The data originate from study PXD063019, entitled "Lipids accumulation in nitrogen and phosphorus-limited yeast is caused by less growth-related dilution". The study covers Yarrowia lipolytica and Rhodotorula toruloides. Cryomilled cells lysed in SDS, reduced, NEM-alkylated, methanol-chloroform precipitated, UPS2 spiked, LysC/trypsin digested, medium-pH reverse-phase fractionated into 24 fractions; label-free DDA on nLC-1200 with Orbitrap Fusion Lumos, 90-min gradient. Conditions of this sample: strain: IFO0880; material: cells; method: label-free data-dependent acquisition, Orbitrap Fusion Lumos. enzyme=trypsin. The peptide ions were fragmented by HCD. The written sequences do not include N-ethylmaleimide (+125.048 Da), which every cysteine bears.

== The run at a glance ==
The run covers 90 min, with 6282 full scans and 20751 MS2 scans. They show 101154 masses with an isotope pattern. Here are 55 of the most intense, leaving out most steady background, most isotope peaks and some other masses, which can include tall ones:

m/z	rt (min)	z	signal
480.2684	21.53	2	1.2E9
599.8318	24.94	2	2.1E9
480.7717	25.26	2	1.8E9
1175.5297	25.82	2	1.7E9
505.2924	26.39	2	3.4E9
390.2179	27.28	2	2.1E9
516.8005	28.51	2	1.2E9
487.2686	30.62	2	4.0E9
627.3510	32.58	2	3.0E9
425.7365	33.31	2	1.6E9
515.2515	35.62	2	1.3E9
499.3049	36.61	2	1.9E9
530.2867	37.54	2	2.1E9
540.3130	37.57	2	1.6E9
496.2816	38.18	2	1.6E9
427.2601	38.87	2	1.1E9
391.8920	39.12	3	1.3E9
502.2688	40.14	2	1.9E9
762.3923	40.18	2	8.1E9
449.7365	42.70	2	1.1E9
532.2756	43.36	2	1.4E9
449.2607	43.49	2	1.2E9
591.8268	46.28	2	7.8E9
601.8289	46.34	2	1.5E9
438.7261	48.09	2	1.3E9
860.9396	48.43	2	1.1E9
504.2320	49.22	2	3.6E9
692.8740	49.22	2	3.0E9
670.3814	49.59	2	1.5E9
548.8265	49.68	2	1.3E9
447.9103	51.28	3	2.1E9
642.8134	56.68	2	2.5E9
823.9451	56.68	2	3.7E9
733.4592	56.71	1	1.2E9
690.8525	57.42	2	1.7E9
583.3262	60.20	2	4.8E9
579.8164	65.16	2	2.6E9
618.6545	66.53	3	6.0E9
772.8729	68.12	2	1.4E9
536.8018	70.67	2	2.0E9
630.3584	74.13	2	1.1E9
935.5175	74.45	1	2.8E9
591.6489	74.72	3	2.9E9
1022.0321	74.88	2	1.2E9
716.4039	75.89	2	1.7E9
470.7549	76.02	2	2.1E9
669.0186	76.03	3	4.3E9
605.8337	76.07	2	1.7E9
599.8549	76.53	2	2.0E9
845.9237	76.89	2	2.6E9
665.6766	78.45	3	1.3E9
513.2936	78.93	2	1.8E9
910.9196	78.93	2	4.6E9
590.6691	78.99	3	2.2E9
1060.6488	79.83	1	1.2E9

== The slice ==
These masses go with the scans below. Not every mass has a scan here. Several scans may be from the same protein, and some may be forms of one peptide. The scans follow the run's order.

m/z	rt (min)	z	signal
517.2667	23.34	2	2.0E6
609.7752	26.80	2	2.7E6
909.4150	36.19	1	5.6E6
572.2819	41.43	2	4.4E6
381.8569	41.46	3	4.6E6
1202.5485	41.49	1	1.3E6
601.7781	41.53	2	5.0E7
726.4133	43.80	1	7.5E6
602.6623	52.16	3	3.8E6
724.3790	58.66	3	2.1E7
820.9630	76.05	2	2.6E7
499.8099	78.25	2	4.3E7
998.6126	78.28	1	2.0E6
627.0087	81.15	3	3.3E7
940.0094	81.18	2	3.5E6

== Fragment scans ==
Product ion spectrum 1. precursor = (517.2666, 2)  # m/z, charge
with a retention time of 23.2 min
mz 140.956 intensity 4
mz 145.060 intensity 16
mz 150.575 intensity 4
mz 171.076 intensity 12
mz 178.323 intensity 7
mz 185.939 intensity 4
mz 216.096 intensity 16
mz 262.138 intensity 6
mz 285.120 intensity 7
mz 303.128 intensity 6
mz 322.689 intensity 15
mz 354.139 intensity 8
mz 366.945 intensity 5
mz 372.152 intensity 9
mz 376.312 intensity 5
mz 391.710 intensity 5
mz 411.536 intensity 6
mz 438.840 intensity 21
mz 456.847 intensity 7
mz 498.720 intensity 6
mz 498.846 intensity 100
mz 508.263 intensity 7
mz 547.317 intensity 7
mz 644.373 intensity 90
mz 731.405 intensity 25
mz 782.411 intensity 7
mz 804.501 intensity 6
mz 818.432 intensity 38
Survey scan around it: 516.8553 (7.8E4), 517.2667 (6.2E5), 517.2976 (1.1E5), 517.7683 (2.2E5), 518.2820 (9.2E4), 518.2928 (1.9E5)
Likeliest peptide: SGASSPATSLR
Probability correct: 99%
Protein: Uncharacterized protein (FGENESH: predicted gene_13.10, A0A0K3CL02)
Marked peaks: 547.32: y5, 644.37: y6, 322.69: y6 2+, 731.41: y7, 818.43: y8, 145.06: b2, 216.10: b3, 303.13: b4, 285.12: b4-H2O, 372.15: b5-H2O, 508.26: p-H2O 2+

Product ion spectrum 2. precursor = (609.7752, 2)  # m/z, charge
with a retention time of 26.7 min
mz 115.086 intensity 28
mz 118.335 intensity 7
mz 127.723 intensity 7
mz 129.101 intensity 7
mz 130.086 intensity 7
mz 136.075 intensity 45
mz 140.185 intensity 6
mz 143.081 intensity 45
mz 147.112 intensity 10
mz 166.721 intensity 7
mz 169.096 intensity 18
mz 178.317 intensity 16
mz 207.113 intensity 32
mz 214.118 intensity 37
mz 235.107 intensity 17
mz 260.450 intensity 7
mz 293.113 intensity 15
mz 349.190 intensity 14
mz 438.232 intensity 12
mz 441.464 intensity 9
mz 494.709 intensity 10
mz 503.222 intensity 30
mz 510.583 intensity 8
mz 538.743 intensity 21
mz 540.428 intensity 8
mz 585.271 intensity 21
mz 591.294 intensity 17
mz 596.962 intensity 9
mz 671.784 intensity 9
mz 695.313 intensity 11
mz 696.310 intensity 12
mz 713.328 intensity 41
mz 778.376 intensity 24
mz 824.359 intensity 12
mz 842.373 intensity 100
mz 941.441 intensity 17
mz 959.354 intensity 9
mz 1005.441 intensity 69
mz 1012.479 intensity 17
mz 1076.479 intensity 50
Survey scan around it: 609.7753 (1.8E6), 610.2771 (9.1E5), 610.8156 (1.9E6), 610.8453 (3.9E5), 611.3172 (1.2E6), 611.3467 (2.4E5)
Likeliest peptide: AAAYEQM[Oxidation]SGFK
Probability correct: 99%
Protein: Neuroguidin-like protein (FGENESH: predicted gene_1.176, A0A0K3C795)
Marked peaks: 147.11: y1, 438.23: y4, 585.27: y5, 713.33: y6, 842.37: y7, 1005.44: y8, 503.22: y8 2+, 1076.48: y9, 538.74: y9 2+, 143.08: b2, 214.12: b3, 129.10: y1-H2O, 130.09: y1-NH3, 695.31: y6-H2O, 696.31: y6-NH3, 778.38: y7-CH4SO, 824.36: y7-H2O, 941.44: y8-CH4SO, 494.71: y8-NH3 2+, 1012.48: y9-CH4SO, 115.09: a2, 207.11: internal AY-CO, 235.11: internal AY, 293.11: internal YE, 136.08: immonium Y

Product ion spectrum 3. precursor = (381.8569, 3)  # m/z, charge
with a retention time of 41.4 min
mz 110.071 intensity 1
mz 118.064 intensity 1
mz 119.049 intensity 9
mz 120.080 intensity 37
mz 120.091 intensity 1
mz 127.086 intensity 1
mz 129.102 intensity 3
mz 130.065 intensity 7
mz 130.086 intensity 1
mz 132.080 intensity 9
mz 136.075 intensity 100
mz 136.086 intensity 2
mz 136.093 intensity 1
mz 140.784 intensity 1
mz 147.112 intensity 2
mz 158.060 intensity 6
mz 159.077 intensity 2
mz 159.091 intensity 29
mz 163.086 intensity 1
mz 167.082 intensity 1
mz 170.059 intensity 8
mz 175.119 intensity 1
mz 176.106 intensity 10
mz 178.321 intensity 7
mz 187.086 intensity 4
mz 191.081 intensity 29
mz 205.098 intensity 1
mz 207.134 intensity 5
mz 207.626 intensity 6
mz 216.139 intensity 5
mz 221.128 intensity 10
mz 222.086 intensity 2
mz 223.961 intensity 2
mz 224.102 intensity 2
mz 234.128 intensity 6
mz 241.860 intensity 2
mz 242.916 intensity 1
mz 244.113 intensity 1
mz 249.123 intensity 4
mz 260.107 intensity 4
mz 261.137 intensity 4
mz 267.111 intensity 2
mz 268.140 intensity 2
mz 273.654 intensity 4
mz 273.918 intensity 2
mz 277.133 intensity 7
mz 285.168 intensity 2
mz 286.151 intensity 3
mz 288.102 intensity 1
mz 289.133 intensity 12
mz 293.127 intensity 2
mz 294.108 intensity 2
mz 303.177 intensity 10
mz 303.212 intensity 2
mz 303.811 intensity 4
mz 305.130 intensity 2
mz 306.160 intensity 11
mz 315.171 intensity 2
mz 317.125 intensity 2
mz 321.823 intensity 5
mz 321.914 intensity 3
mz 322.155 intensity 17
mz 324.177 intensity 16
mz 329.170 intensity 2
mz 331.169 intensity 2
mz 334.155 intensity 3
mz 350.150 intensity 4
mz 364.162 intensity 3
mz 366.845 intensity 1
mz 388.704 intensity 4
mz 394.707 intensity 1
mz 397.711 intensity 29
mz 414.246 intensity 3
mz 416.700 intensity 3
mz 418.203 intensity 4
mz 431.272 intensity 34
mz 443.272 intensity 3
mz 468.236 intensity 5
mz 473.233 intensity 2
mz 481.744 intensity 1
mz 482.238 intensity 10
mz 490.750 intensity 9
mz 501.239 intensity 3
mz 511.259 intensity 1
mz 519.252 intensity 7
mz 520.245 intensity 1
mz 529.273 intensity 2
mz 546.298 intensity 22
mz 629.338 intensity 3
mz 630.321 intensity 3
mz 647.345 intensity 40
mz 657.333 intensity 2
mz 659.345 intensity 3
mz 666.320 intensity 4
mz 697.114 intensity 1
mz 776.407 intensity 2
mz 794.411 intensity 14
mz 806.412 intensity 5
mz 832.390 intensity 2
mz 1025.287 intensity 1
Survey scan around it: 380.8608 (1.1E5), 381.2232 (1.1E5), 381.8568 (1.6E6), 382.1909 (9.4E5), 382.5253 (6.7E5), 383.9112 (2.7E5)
Likeliest peptide: YWFTDQRK
Probability correct: 99%
Protein: Molybdopterin biosynthesis protein MoeA (Rt10032_c06g2693, A0A511KFG9)
Marked peaks: 147.11: y1, 303.21: y2, 431.27: y3, 216.14: y3 2+, 546.30: y4, 273.65: y4 2+, 647.35: y5, 324.18: y5 2+, 794.41: y6, 397.71: y6 2+, 490.75: y7 2+, 350.15: b2, 129.10: y1-H2O, 130.09: y1-NH3, 414.25: y3-NH3, 207.63: y3-NH3 2+, 529.27: y4-NH3, 629.34: y5-H2O, 630.32: y5-NH3, 315.17: y5-H2O 2+, 776.41: y6-H2O, 388.70: y6-H2O 2+, 481.74: y7-H2O 2+, 482.24: y7-NH3 2+, 322.16: a2, 221.13: internal FT-CO, 249.12: internal FT, 285.17: internal QR, 306.16: internal WF-CO, 334.16: internal WF, 501.24: internal TDQR, 120.08: immonium F, 136.08: immonium Y, 159.09: immonium W

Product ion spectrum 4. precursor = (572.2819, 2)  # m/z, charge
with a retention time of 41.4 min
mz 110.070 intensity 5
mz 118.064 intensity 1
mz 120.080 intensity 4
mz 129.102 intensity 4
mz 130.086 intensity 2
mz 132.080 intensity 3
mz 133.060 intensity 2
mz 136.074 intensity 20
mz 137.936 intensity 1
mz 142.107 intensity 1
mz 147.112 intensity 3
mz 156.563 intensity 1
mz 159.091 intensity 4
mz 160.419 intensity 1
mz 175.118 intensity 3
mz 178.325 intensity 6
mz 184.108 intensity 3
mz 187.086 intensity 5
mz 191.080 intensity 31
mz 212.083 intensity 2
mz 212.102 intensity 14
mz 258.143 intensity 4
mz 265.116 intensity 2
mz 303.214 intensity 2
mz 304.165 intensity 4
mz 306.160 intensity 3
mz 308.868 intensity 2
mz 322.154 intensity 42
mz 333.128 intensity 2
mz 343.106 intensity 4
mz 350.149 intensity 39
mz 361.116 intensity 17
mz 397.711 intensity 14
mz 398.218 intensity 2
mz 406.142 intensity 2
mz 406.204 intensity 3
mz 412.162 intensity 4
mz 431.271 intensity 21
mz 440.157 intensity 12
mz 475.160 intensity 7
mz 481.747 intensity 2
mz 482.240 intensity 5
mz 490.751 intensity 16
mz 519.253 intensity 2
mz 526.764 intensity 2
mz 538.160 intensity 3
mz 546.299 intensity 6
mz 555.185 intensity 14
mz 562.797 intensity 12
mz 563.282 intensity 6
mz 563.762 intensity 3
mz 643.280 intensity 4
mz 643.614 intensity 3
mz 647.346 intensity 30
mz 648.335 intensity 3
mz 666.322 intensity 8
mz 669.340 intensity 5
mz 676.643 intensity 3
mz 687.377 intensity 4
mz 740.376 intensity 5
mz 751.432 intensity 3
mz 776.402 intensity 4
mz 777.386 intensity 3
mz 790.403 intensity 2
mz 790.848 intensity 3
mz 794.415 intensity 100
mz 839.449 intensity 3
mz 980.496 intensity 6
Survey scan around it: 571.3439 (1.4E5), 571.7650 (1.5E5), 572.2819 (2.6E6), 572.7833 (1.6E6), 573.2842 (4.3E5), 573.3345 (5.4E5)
The same neutral mass as scan 3, at another charge and at about the same time. The peaks in common include scan 3's y1, y2, y3, y4, y5, y6, y6 2+ and y7 2+.
Likeliest peptide: YWFTDQRK
Probability correct: 99%
Protein: Molybdopterin biosynthesis protein MoeA (Rt10032_c06g2693, A0A511KFG9)
Marked peaks: 147.11: y1, 303.21: y2, 431.27: y3, 546.30: y4, 647.35: y5, 794.42: y6, 397.71: y6 2+, 980.50: y7, 490.75: y7 2+, 350.15: b2, 129.10: y1-H2O, 130.09: y1-NH3, 776.40: y6-H2O, 777.39: y6-NH3, 481.75: y7-H2O 2+, 482.24: y7-NH3 2+, 322.15: a2, 563.28: p-H2O 2+, 120.08: immonium F, 136.07: immonium Y, 159.09: immonium W

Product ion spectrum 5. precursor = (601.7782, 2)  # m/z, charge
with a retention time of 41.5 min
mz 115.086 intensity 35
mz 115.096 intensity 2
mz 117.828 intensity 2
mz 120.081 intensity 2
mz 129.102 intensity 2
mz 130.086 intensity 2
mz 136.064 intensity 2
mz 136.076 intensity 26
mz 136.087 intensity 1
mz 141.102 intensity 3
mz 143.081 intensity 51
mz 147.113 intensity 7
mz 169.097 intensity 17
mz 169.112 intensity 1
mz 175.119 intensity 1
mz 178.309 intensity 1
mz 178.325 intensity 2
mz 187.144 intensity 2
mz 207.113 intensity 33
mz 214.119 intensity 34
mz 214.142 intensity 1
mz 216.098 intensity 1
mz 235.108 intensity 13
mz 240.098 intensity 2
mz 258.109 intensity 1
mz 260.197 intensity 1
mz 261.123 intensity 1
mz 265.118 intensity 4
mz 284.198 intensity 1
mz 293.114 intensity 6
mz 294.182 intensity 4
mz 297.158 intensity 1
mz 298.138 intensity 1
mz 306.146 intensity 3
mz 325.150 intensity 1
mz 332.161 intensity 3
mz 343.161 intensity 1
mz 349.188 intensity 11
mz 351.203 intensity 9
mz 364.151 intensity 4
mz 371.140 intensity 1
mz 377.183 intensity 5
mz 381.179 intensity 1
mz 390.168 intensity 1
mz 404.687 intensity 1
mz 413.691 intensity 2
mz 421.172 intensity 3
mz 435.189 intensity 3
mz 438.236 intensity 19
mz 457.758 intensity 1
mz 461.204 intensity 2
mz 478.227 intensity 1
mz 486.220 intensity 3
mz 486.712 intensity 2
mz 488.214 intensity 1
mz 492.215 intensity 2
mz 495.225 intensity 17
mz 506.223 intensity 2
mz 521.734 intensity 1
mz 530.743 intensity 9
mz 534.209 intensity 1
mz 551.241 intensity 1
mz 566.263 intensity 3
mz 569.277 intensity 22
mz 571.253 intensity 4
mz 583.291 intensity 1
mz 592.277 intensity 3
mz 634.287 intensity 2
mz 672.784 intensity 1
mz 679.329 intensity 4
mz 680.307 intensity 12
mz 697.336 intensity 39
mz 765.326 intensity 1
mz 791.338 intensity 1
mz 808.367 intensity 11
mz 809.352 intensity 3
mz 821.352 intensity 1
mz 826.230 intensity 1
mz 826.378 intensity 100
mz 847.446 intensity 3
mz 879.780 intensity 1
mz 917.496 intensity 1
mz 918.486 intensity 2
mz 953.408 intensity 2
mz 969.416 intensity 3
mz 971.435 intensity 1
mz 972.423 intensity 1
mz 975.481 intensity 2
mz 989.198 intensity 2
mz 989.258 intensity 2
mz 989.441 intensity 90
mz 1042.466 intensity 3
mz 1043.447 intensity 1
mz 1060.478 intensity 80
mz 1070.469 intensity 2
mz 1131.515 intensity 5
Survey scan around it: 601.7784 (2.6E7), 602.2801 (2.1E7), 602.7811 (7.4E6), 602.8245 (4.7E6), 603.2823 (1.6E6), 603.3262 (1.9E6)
Relative to scan 2, the neutral mass is about 15.99 Da lighter. The peaks in common include that scan's b2, b3, y1 and y4. Shifted by that mass, divided by the ion's charge: scan 2's y5 to 569.28, y6 to 697.34, y7 to 826.38, y8 to 989.44, y8 2+ to 495.23.
Likeliest peptide: AAAYEQMSGFK
Probability correct: 99%
Protein: Neuroguidin-like protein (FGENESH: predicted gene_1.176, A0A0K3C795)
Marked peaks: 147.11: y1, 294.18: y2, 351.20: y3, 438.24: y4, 569.28: y5, 697.34: y6, 826.38: y7, 413.69: y7 2+, 989.44: y8, 495.23: y8 2+, 1060.48: y9, 530.74: y9 2+, 1131.52: y10, 566.26: y10 2+, 143.08: b2, 214.12: b3, 377.18: b4, 506.22: b5, 634.29: b6, 765.33: b7, 129.10: y1-H2O, 130.09: y1-NH3, 679.33: y6-H2O, 680.31: y6-NH3, 808.37: y7-H2O, 809.35: y7-NH3, 404.69: y7-H2O 2+, 971.44: y8-H2O, 972.42: y8-NH3, 486.22: y8-H2O 2+, 486.71: y8-NH3 2+, 1042.47: y9-H2O, 1043.45: y9-NH3, 521.73: y9-H2O 2+, 488.21: b5-H2O, 115.09: a2, 349.19: a4, 478.23: a5, 207.11: internal AY-CO, 235.11: internal AY, 240.10: internal EQ-H2O, 258.11: internal EQ, 265.12: internal YE-CO, 293.11: internal YE, 306.15: internal AAY, 364.15: internal AYE, 421.17: internal YEQ, 435.19: internal AAYE, 120.08: immonium F, 136.08: immonium Y

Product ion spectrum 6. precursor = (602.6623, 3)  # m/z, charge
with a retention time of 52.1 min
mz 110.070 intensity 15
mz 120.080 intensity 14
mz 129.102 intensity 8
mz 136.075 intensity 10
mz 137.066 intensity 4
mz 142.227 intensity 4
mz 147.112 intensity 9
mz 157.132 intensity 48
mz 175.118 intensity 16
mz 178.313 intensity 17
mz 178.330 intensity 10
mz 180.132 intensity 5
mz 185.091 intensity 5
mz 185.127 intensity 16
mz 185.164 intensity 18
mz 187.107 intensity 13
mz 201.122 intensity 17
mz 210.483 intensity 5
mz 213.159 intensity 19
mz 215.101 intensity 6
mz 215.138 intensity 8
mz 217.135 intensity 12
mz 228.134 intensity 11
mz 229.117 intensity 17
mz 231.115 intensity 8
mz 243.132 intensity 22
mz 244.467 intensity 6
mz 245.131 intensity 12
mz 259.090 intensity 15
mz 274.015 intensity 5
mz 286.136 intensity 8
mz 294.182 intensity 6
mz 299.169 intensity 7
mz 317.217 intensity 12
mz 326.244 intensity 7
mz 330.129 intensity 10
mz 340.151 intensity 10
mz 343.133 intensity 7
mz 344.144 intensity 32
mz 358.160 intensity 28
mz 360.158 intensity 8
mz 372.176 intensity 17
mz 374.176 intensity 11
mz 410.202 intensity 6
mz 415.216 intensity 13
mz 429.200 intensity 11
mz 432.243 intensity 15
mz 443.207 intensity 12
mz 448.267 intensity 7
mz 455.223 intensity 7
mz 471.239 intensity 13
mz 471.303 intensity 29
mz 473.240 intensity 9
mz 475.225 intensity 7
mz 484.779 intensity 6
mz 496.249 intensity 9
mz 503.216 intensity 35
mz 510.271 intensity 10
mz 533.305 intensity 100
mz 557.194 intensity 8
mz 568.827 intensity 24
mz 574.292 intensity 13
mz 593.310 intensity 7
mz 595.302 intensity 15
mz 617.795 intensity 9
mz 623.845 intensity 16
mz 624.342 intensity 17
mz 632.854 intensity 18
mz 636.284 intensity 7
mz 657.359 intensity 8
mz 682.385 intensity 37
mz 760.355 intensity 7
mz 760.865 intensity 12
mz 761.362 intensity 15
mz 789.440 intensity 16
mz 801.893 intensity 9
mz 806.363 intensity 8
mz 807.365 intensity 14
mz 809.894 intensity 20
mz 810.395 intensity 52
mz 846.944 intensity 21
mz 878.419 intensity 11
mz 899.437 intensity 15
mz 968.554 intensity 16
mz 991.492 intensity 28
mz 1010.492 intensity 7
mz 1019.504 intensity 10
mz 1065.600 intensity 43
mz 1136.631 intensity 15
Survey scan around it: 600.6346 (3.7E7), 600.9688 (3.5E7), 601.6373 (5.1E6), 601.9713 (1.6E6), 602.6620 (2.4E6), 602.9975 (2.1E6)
Likeliest peptide: IDDVVQAPPTLADPARK
Probability correct: 99%
Protein: Phosphatidylinositol-glycan biosynthesis class S protein-domain containing protein (FGENESH: predicted gene_3.275, A0A0K3CAQ4)
Marked peaks: 147.11: y1, 471.30: y4, 657.36: y6, 968.55: y9, 484.78: y9 2+, 1065.60: y10, 533.31: y10 2+, 1136.63: y11, 568.83: y11 2+, 632.85: y12 2+, 682.39: y13 2+, 789.44: y15 2+, 846.94: y16 2+, 229.12: b2, 344.14: b3, 443.21: b4, 129.10: y1-H2O, 623.85: y12-H2O 2+, 624.34: y12-NH3 2+, 1019.50: b10-NH3, 201.12: a2, 415.22: a4, 299.17: internal VQA, 330.13: internal DDV, 429.20: internal DDVV, 595.30: internal PPTLAD

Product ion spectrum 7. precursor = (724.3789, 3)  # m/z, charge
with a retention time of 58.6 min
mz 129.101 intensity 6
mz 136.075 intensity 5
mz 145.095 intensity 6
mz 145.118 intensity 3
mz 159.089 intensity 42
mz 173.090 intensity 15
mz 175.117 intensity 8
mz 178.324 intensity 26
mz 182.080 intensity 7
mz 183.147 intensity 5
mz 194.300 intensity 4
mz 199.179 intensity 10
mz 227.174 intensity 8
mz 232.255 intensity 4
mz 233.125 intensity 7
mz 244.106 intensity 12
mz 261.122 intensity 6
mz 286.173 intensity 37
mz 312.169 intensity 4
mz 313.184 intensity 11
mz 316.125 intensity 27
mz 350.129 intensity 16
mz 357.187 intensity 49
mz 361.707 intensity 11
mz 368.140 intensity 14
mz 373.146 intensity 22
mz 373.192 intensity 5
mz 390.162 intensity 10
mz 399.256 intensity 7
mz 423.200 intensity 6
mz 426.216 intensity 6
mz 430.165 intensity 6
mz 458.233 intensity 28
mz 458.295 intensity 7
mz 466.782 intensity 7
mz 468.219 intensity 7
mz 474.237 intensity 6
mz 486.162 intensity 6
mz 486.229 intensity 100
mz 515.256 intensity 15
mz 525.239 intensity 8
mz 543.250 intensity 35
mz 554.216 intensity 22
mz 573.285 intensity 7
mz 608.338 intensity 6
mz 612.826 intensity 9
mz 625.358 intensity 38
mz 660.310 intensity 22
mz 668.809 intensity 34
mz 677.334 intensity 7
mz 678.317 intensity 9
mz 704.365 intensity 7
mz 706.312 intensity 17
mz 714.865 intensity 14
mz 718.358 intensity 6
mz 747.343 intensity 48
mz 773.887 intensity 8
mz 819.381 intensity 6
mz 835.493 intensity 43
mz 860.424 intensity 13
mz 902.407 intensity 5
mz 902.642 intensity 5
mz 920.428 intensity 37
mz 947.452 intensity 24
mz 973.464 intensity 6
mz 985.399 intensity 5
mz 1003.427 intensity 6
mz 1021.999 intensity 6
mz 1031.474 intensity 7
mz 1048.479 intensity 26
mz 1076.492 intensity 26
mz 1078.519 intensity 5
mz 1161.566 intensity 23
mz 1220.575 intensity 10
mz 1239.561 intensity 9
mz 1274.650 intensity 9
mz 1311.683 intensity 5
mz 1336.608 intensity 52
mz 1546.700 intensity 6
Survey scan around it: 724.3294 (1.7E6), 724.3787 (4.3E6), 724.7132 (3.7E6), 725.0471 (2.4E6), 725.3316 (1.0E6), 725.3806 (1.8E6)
Likeliest peptide: KPSAIQPLPYESLSSFNHR
Probability correct: 99%
Protein: Phosphatidylinositol-glycan biosynthesis class S protein-domain containing protein (FGENESH: predicted gene_3.275, A0A0K3CAQ4)
Marked peaks: 175.12: y1, 312.17: y2, 426.22: y3, 573.29: y4, 660.31: y5, 747.34: y6, 860.42: y7, 947.45: y8, 474.24: y8 2+, 1076.49: y9, 1239.56: y10, 1336.61: y11, 668.81: y11 2+, 773.89: y13 2+, 973.46: y17 2+, 1022.00: y18 2+, 313.18: b3, 625.36: b6, 361.71: b7 2+, 835.49: b8, 466.78: b9 2+, 612.83: b11 2+, 1311.68: b12, 608.34: b6-NH3, 704.37: b13-NH3 2+, 718.36: p-H2O 3+, 390.16: internal PYE, 136.08: immonium Y

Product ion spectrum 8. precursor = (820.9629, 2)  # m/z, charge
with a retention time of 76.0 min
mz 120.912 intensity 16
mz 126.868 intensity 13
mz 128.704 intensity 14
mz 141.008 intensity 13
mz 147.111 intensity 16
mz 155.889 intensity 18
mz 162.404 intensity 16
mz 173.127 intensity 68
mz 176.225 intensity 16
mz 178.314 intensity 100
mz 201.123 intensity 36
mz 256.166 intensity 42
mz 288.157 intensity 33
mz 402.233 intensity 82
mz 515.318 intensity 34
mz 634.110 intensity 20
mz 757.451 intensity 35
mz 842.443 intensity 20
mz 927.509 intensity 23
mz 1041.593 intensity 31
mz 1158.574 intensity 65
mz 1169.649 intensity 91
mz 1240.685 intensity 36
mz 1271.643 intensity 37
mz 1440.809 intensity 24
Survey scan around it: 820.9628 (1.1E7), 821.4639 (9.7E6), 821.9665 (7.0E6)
Likeliest peptide: TVSLAGANGLLELPASK
Probability correct: 99%
Protein: Molybdopterin biosynthesis protein MoeA (Rt10032_c06g2693, A0A511KFG9)
Marked peaks: 147.11: y1, 402.23: y4, 515.32: y5, 757.45: y7, 1041.59: y10, 1169.65: y12, 1240.69: y13, 1440.81: y15, 201.12: b2, 288.16: b3, 173.13: a2

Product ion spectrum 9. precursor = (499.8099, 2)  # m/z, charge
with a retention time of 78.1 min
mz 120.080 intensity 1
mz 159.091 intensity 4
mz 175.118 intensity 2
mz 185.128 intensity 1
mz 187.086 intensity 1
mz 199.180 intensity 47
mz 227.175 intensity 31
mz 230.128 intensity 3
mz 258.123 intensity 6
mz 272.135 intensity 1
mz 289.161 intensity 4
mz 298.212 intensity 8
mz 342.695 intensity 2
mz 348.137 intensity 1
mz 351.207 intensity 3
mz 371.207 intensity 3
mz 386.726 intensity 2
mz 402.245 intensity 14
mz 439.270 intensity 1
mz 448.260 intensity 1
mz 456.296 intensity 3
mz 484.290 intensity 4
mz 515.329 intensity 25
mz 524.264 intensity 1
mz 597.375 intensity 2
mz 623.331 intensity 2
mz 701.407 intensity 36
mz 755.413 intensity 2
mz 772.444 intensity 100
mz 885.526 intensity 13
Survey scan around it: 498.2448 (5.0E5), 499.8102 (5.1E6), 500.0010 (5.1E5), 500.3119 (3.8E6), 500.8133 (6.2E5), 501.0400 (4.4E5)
Likeliest peptide: LLAWLLNR
Probability correct: 99%
Protein: Molybdopterin biosynthesis protein MoeA (Rt10032_c06g2693, A0A511KFG9)
Marked peaks: 175.12: y1, 289.16: y2, 402.25: y3, 515.33: y4, 701.41: y5, 351.21: y5 2+, 772.44: y6, 386.73: y6 2+, 885.53: y7, 227.18: b2, 298.21: b3, 484.29: b4, 597.38: b5, 272.14: y2-NH3, 342.70: y5-NH3 2+, 755.41: y6-NH3, 199.18: a2, 456.30: a4, 185.13: internal LA, 230.13: internal AW-CO, 258.12: internal AW, 371.21: internal LAW, 159.09: immonium W

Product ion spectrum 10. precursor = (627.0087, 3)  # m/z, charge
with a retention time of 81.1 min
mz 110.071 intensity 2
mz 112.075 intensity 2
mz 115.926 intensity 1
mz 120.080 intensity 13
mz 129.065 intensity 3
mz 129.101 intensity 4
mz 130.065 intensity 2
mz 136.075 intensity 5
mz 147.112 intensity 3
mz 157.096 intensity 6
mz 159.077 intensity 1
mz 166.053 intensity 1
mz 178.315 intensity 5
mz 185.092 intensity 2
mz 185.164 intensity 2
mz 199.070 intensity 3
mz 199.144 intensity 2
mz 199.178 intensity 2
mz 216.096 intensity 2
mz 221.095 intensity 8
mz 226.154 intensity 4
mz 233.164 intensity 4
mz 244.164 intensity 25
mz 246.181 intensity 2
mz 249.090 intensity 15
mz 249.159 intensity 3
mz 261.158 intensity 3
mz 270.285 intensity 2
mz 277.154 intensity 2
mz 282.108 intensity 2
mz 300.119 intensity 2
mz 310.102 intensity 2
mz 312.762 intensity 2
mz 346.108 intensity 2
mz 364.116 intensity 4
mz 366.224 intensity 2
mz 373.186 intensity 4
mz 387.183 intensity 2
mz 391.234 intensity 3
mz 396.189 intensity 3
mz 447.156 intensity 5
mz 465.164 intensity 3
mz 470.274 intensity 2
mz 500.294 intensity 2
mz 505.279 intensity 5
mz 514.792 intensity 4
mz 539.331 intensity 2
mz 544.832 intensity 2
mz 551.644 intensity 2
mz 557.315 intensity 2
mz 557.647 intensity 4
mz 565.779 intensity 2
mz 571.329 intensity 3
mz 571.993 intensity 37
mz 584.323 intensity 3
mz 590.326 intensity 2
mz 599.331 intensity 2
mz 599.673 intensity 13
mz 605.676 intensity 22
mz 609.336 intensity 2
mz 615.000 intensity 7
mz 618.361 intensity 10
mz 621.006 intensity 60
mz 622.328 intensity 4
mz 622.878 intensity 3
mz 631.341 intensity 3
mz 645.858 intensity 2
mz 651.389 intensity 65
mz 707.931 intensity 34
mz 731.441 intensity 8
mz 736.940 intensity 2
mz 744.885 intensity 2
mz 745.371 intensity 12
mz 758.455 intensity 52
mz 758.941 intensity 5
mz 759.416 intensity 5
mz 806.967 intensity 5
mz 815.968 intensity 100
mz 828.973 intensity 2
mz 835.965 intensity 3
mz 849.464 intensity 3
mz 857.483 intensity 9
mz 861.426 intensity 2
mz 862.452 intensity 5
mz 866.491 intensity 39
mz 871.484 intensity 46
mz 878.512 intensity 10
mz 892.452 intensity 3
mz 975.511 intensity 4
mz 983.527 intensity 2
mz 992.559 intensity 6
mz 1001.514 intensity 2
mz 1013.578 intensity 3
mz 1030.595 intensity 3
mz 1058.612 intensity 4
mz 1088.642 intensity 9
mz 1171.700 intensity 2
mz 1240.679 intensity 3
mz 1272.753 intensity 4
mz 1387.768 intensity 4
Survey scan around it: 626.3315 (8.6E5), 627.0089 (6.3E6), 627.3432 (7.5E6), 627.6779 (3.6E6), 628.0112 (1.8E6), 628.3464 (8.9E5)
Likeliest peptide: M[Oxidation]TDTIGRPIFLINFPK
Probability correct: 99%
Protein: Molybdopterin biosynthesis protein MoeA (Rt10032_c06g2693, A0A511KFG9)
Marked peaks: 147.11: y1, 244.16: y2, 391.23: y3, 505.28: y4, 618.36: y5, 731.44: y6, 366.22: y6 2+, 878.51: y7, 1088.64: y9, 544.83: y9 2+, 622.88: y10 2+, 651.39: y11 2+, 707.93: y12 2+, 758.46: y13 2+, 815.97: y14 2+, 866.49: y15 2+, 249.09: b2, 364.12: b3, 465.16: b4, 396.19: b7 2+, 1001.51: b9, 129.10: y1-H2O, 226.15: y2-H2O, 806.97: y14-H2O 2+, 857.48: y15-H2O 2+, 185.09: b2-CH4SO, 300.12: b3-CH4SO, 346.11: b3-H2O, 447.16: b4-H2O, 387.18: b7-H2O 2+, 565.78: b10-H2O 2+, 622.33: b11-H2O 2+, 221.10: a2, 605.68: p-CH4SO 3+, 621.01: p-H2O 3+, 233.16: internal IF-CO, 261.16: internal IF, 120.08: immonium F

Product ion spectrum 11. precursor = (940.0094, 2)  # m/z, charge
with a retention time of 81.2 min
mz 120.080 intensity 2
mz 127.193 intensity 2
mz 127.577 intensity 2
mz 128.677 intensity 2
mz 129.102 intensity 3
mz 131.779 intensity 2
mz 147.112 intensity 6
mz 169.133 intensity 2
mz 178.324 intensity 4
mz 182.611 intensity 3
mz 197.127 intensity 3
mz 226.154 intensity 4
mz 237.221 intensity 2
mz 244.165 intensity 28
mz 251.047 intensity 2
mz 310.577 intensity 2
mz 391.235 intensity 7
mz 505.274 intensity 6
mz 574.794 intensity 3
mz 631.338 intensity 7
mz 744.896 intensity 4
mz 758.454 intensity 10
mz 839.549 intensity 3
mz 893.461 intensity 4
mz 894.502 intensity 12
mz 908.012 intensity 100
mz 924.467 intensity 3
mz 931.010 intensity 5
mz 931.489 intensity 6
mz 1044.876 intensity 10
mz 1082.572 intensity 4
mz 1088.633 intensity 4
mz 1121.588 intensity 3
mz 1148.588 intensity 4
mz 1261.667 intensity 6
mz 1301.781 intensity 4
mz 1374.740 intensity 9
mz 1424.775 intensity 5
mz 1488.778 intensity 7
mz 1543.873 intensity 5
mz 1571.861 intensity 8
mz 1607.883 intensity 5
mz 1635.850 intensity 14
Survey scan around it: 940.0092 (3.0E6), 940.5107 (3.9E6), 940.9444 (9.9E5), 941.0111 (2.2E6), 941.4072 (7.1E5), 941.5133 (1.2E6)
The same neutral mass as scan 10, in a different charge state and at about the same time. Recurring here: that scan's y1, y2, y3, y4, y9 and y13 2+.
Likeliest peptide: M[Oxidation]TDTIGRPIFLINFPK
Probability correct: 99%
Protein: Molybdopterin biosynthesis protein MoeA (Rt10032_c06g2693, A0A511KFG9)
Marked peaks: 147.11: y1, 244.17: y2, 391.24: y3, 505.27: y4, 1088.63: y9, 1301.78: y11, 758.45: y13 2+, 1148.59: b10, 574.79: b10 2+, 1261.67: b11, 631.34: b11 2+, 1374.74: b12, 1488.78: b13, 744.90: b13 2+, 1635.85: b14, 129.10: y1-H2O, 226.15: y2-H2O, 1571.86: b14-CH4SO, 908.01: p-CH4SO 2+, 931.01: p-H2O 2+, 931.49: p-NH3 2+, 120.08: immonium F

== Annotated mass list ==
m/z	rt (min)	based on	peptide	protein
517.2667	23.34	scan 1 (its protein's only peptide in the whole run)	SGASSPATSLR	Uncharacterized protein (A0A0K3CL02) (rests on one peptide)
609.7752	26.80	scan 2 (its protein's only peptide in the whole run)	AAAYEQM[Oxidation]SGFK	Neuroguidin-like protein (A0A0K3C795) (rests on one peptide)
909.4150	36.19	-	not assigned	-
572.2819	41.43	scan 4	YWFTDQRK	Molybdopterin biosynthesis protein MoeA (A0A511KFG9)
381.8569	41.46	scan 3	YWFTDQRK	Molybdopterin biosynthesis protein MoeA (A0A511KFG9)
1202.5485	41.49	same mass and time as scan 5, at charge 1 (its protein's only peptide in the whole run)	AAAYEQMSGFK	Neuroguidin-like protein (A0A0K3C795) (rests on one peptide)
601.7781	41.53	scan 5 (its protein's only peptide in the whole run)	AAAYEQMSGFK	Neuroguidin-like protein (A0A0K3C795) (rests on one peptide)
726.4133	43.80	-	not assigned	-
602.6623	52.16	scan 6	IDDVVQAPPTLADPARK	Phosphatidylinositol-glycan biosynthesis class S protein-domain containing protein (A0A0K3CAQ4)
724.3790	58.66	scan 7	KPSAIQPLPYESLSSFNHR	Phosphatidylinositol-glycan biosynthesis class S protein-domain containing protein (A0A0K3CAQ4)
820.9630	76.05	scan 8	TVSLAGANGLLELPASK	Molybdopterin biosynthesis protein MoeA (A0A511KFG9)
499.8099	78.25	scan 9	LLAWLLNR	Molybdopterin biosynthesis protein MoeA (A0A511KFG9)
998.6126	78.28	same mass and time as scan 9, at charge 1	LLAWLLNR	Molybdopterin biosynthesis protein MoeA (A0A511KFG9)
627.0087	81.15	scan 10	M[Oxidation]TDTIGRPIFLINFPK	Molybdopterin biosynthesis protein MoeA (A0A511KFG9)
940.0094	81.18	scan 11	M[Oxidation]TDTIGRPIFLINFPK	Molybdopterin biosynthesis protein MoeA (A0A511KFG9)

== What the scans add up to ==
- Scans 3, 4, 8, 9, 10 and 11: 4 peptides of Molybdopterin biosynthesis protein MoeA (Rt10032_c06g2693, A0A511KFG9). These scans cover residues 466-481, 539-546, 562-569 and 1239-1255 of its 1280 residues.
- Scans 6 and 7: 2 peptides of Phosphatidylinositol-glycan biosynthesis class S protein-domain containing protein (FGENESH: predicted gene_3.275, A0A0K3CAQ4). These scans cover residues 587-605 and 708-724 of its 797 residues.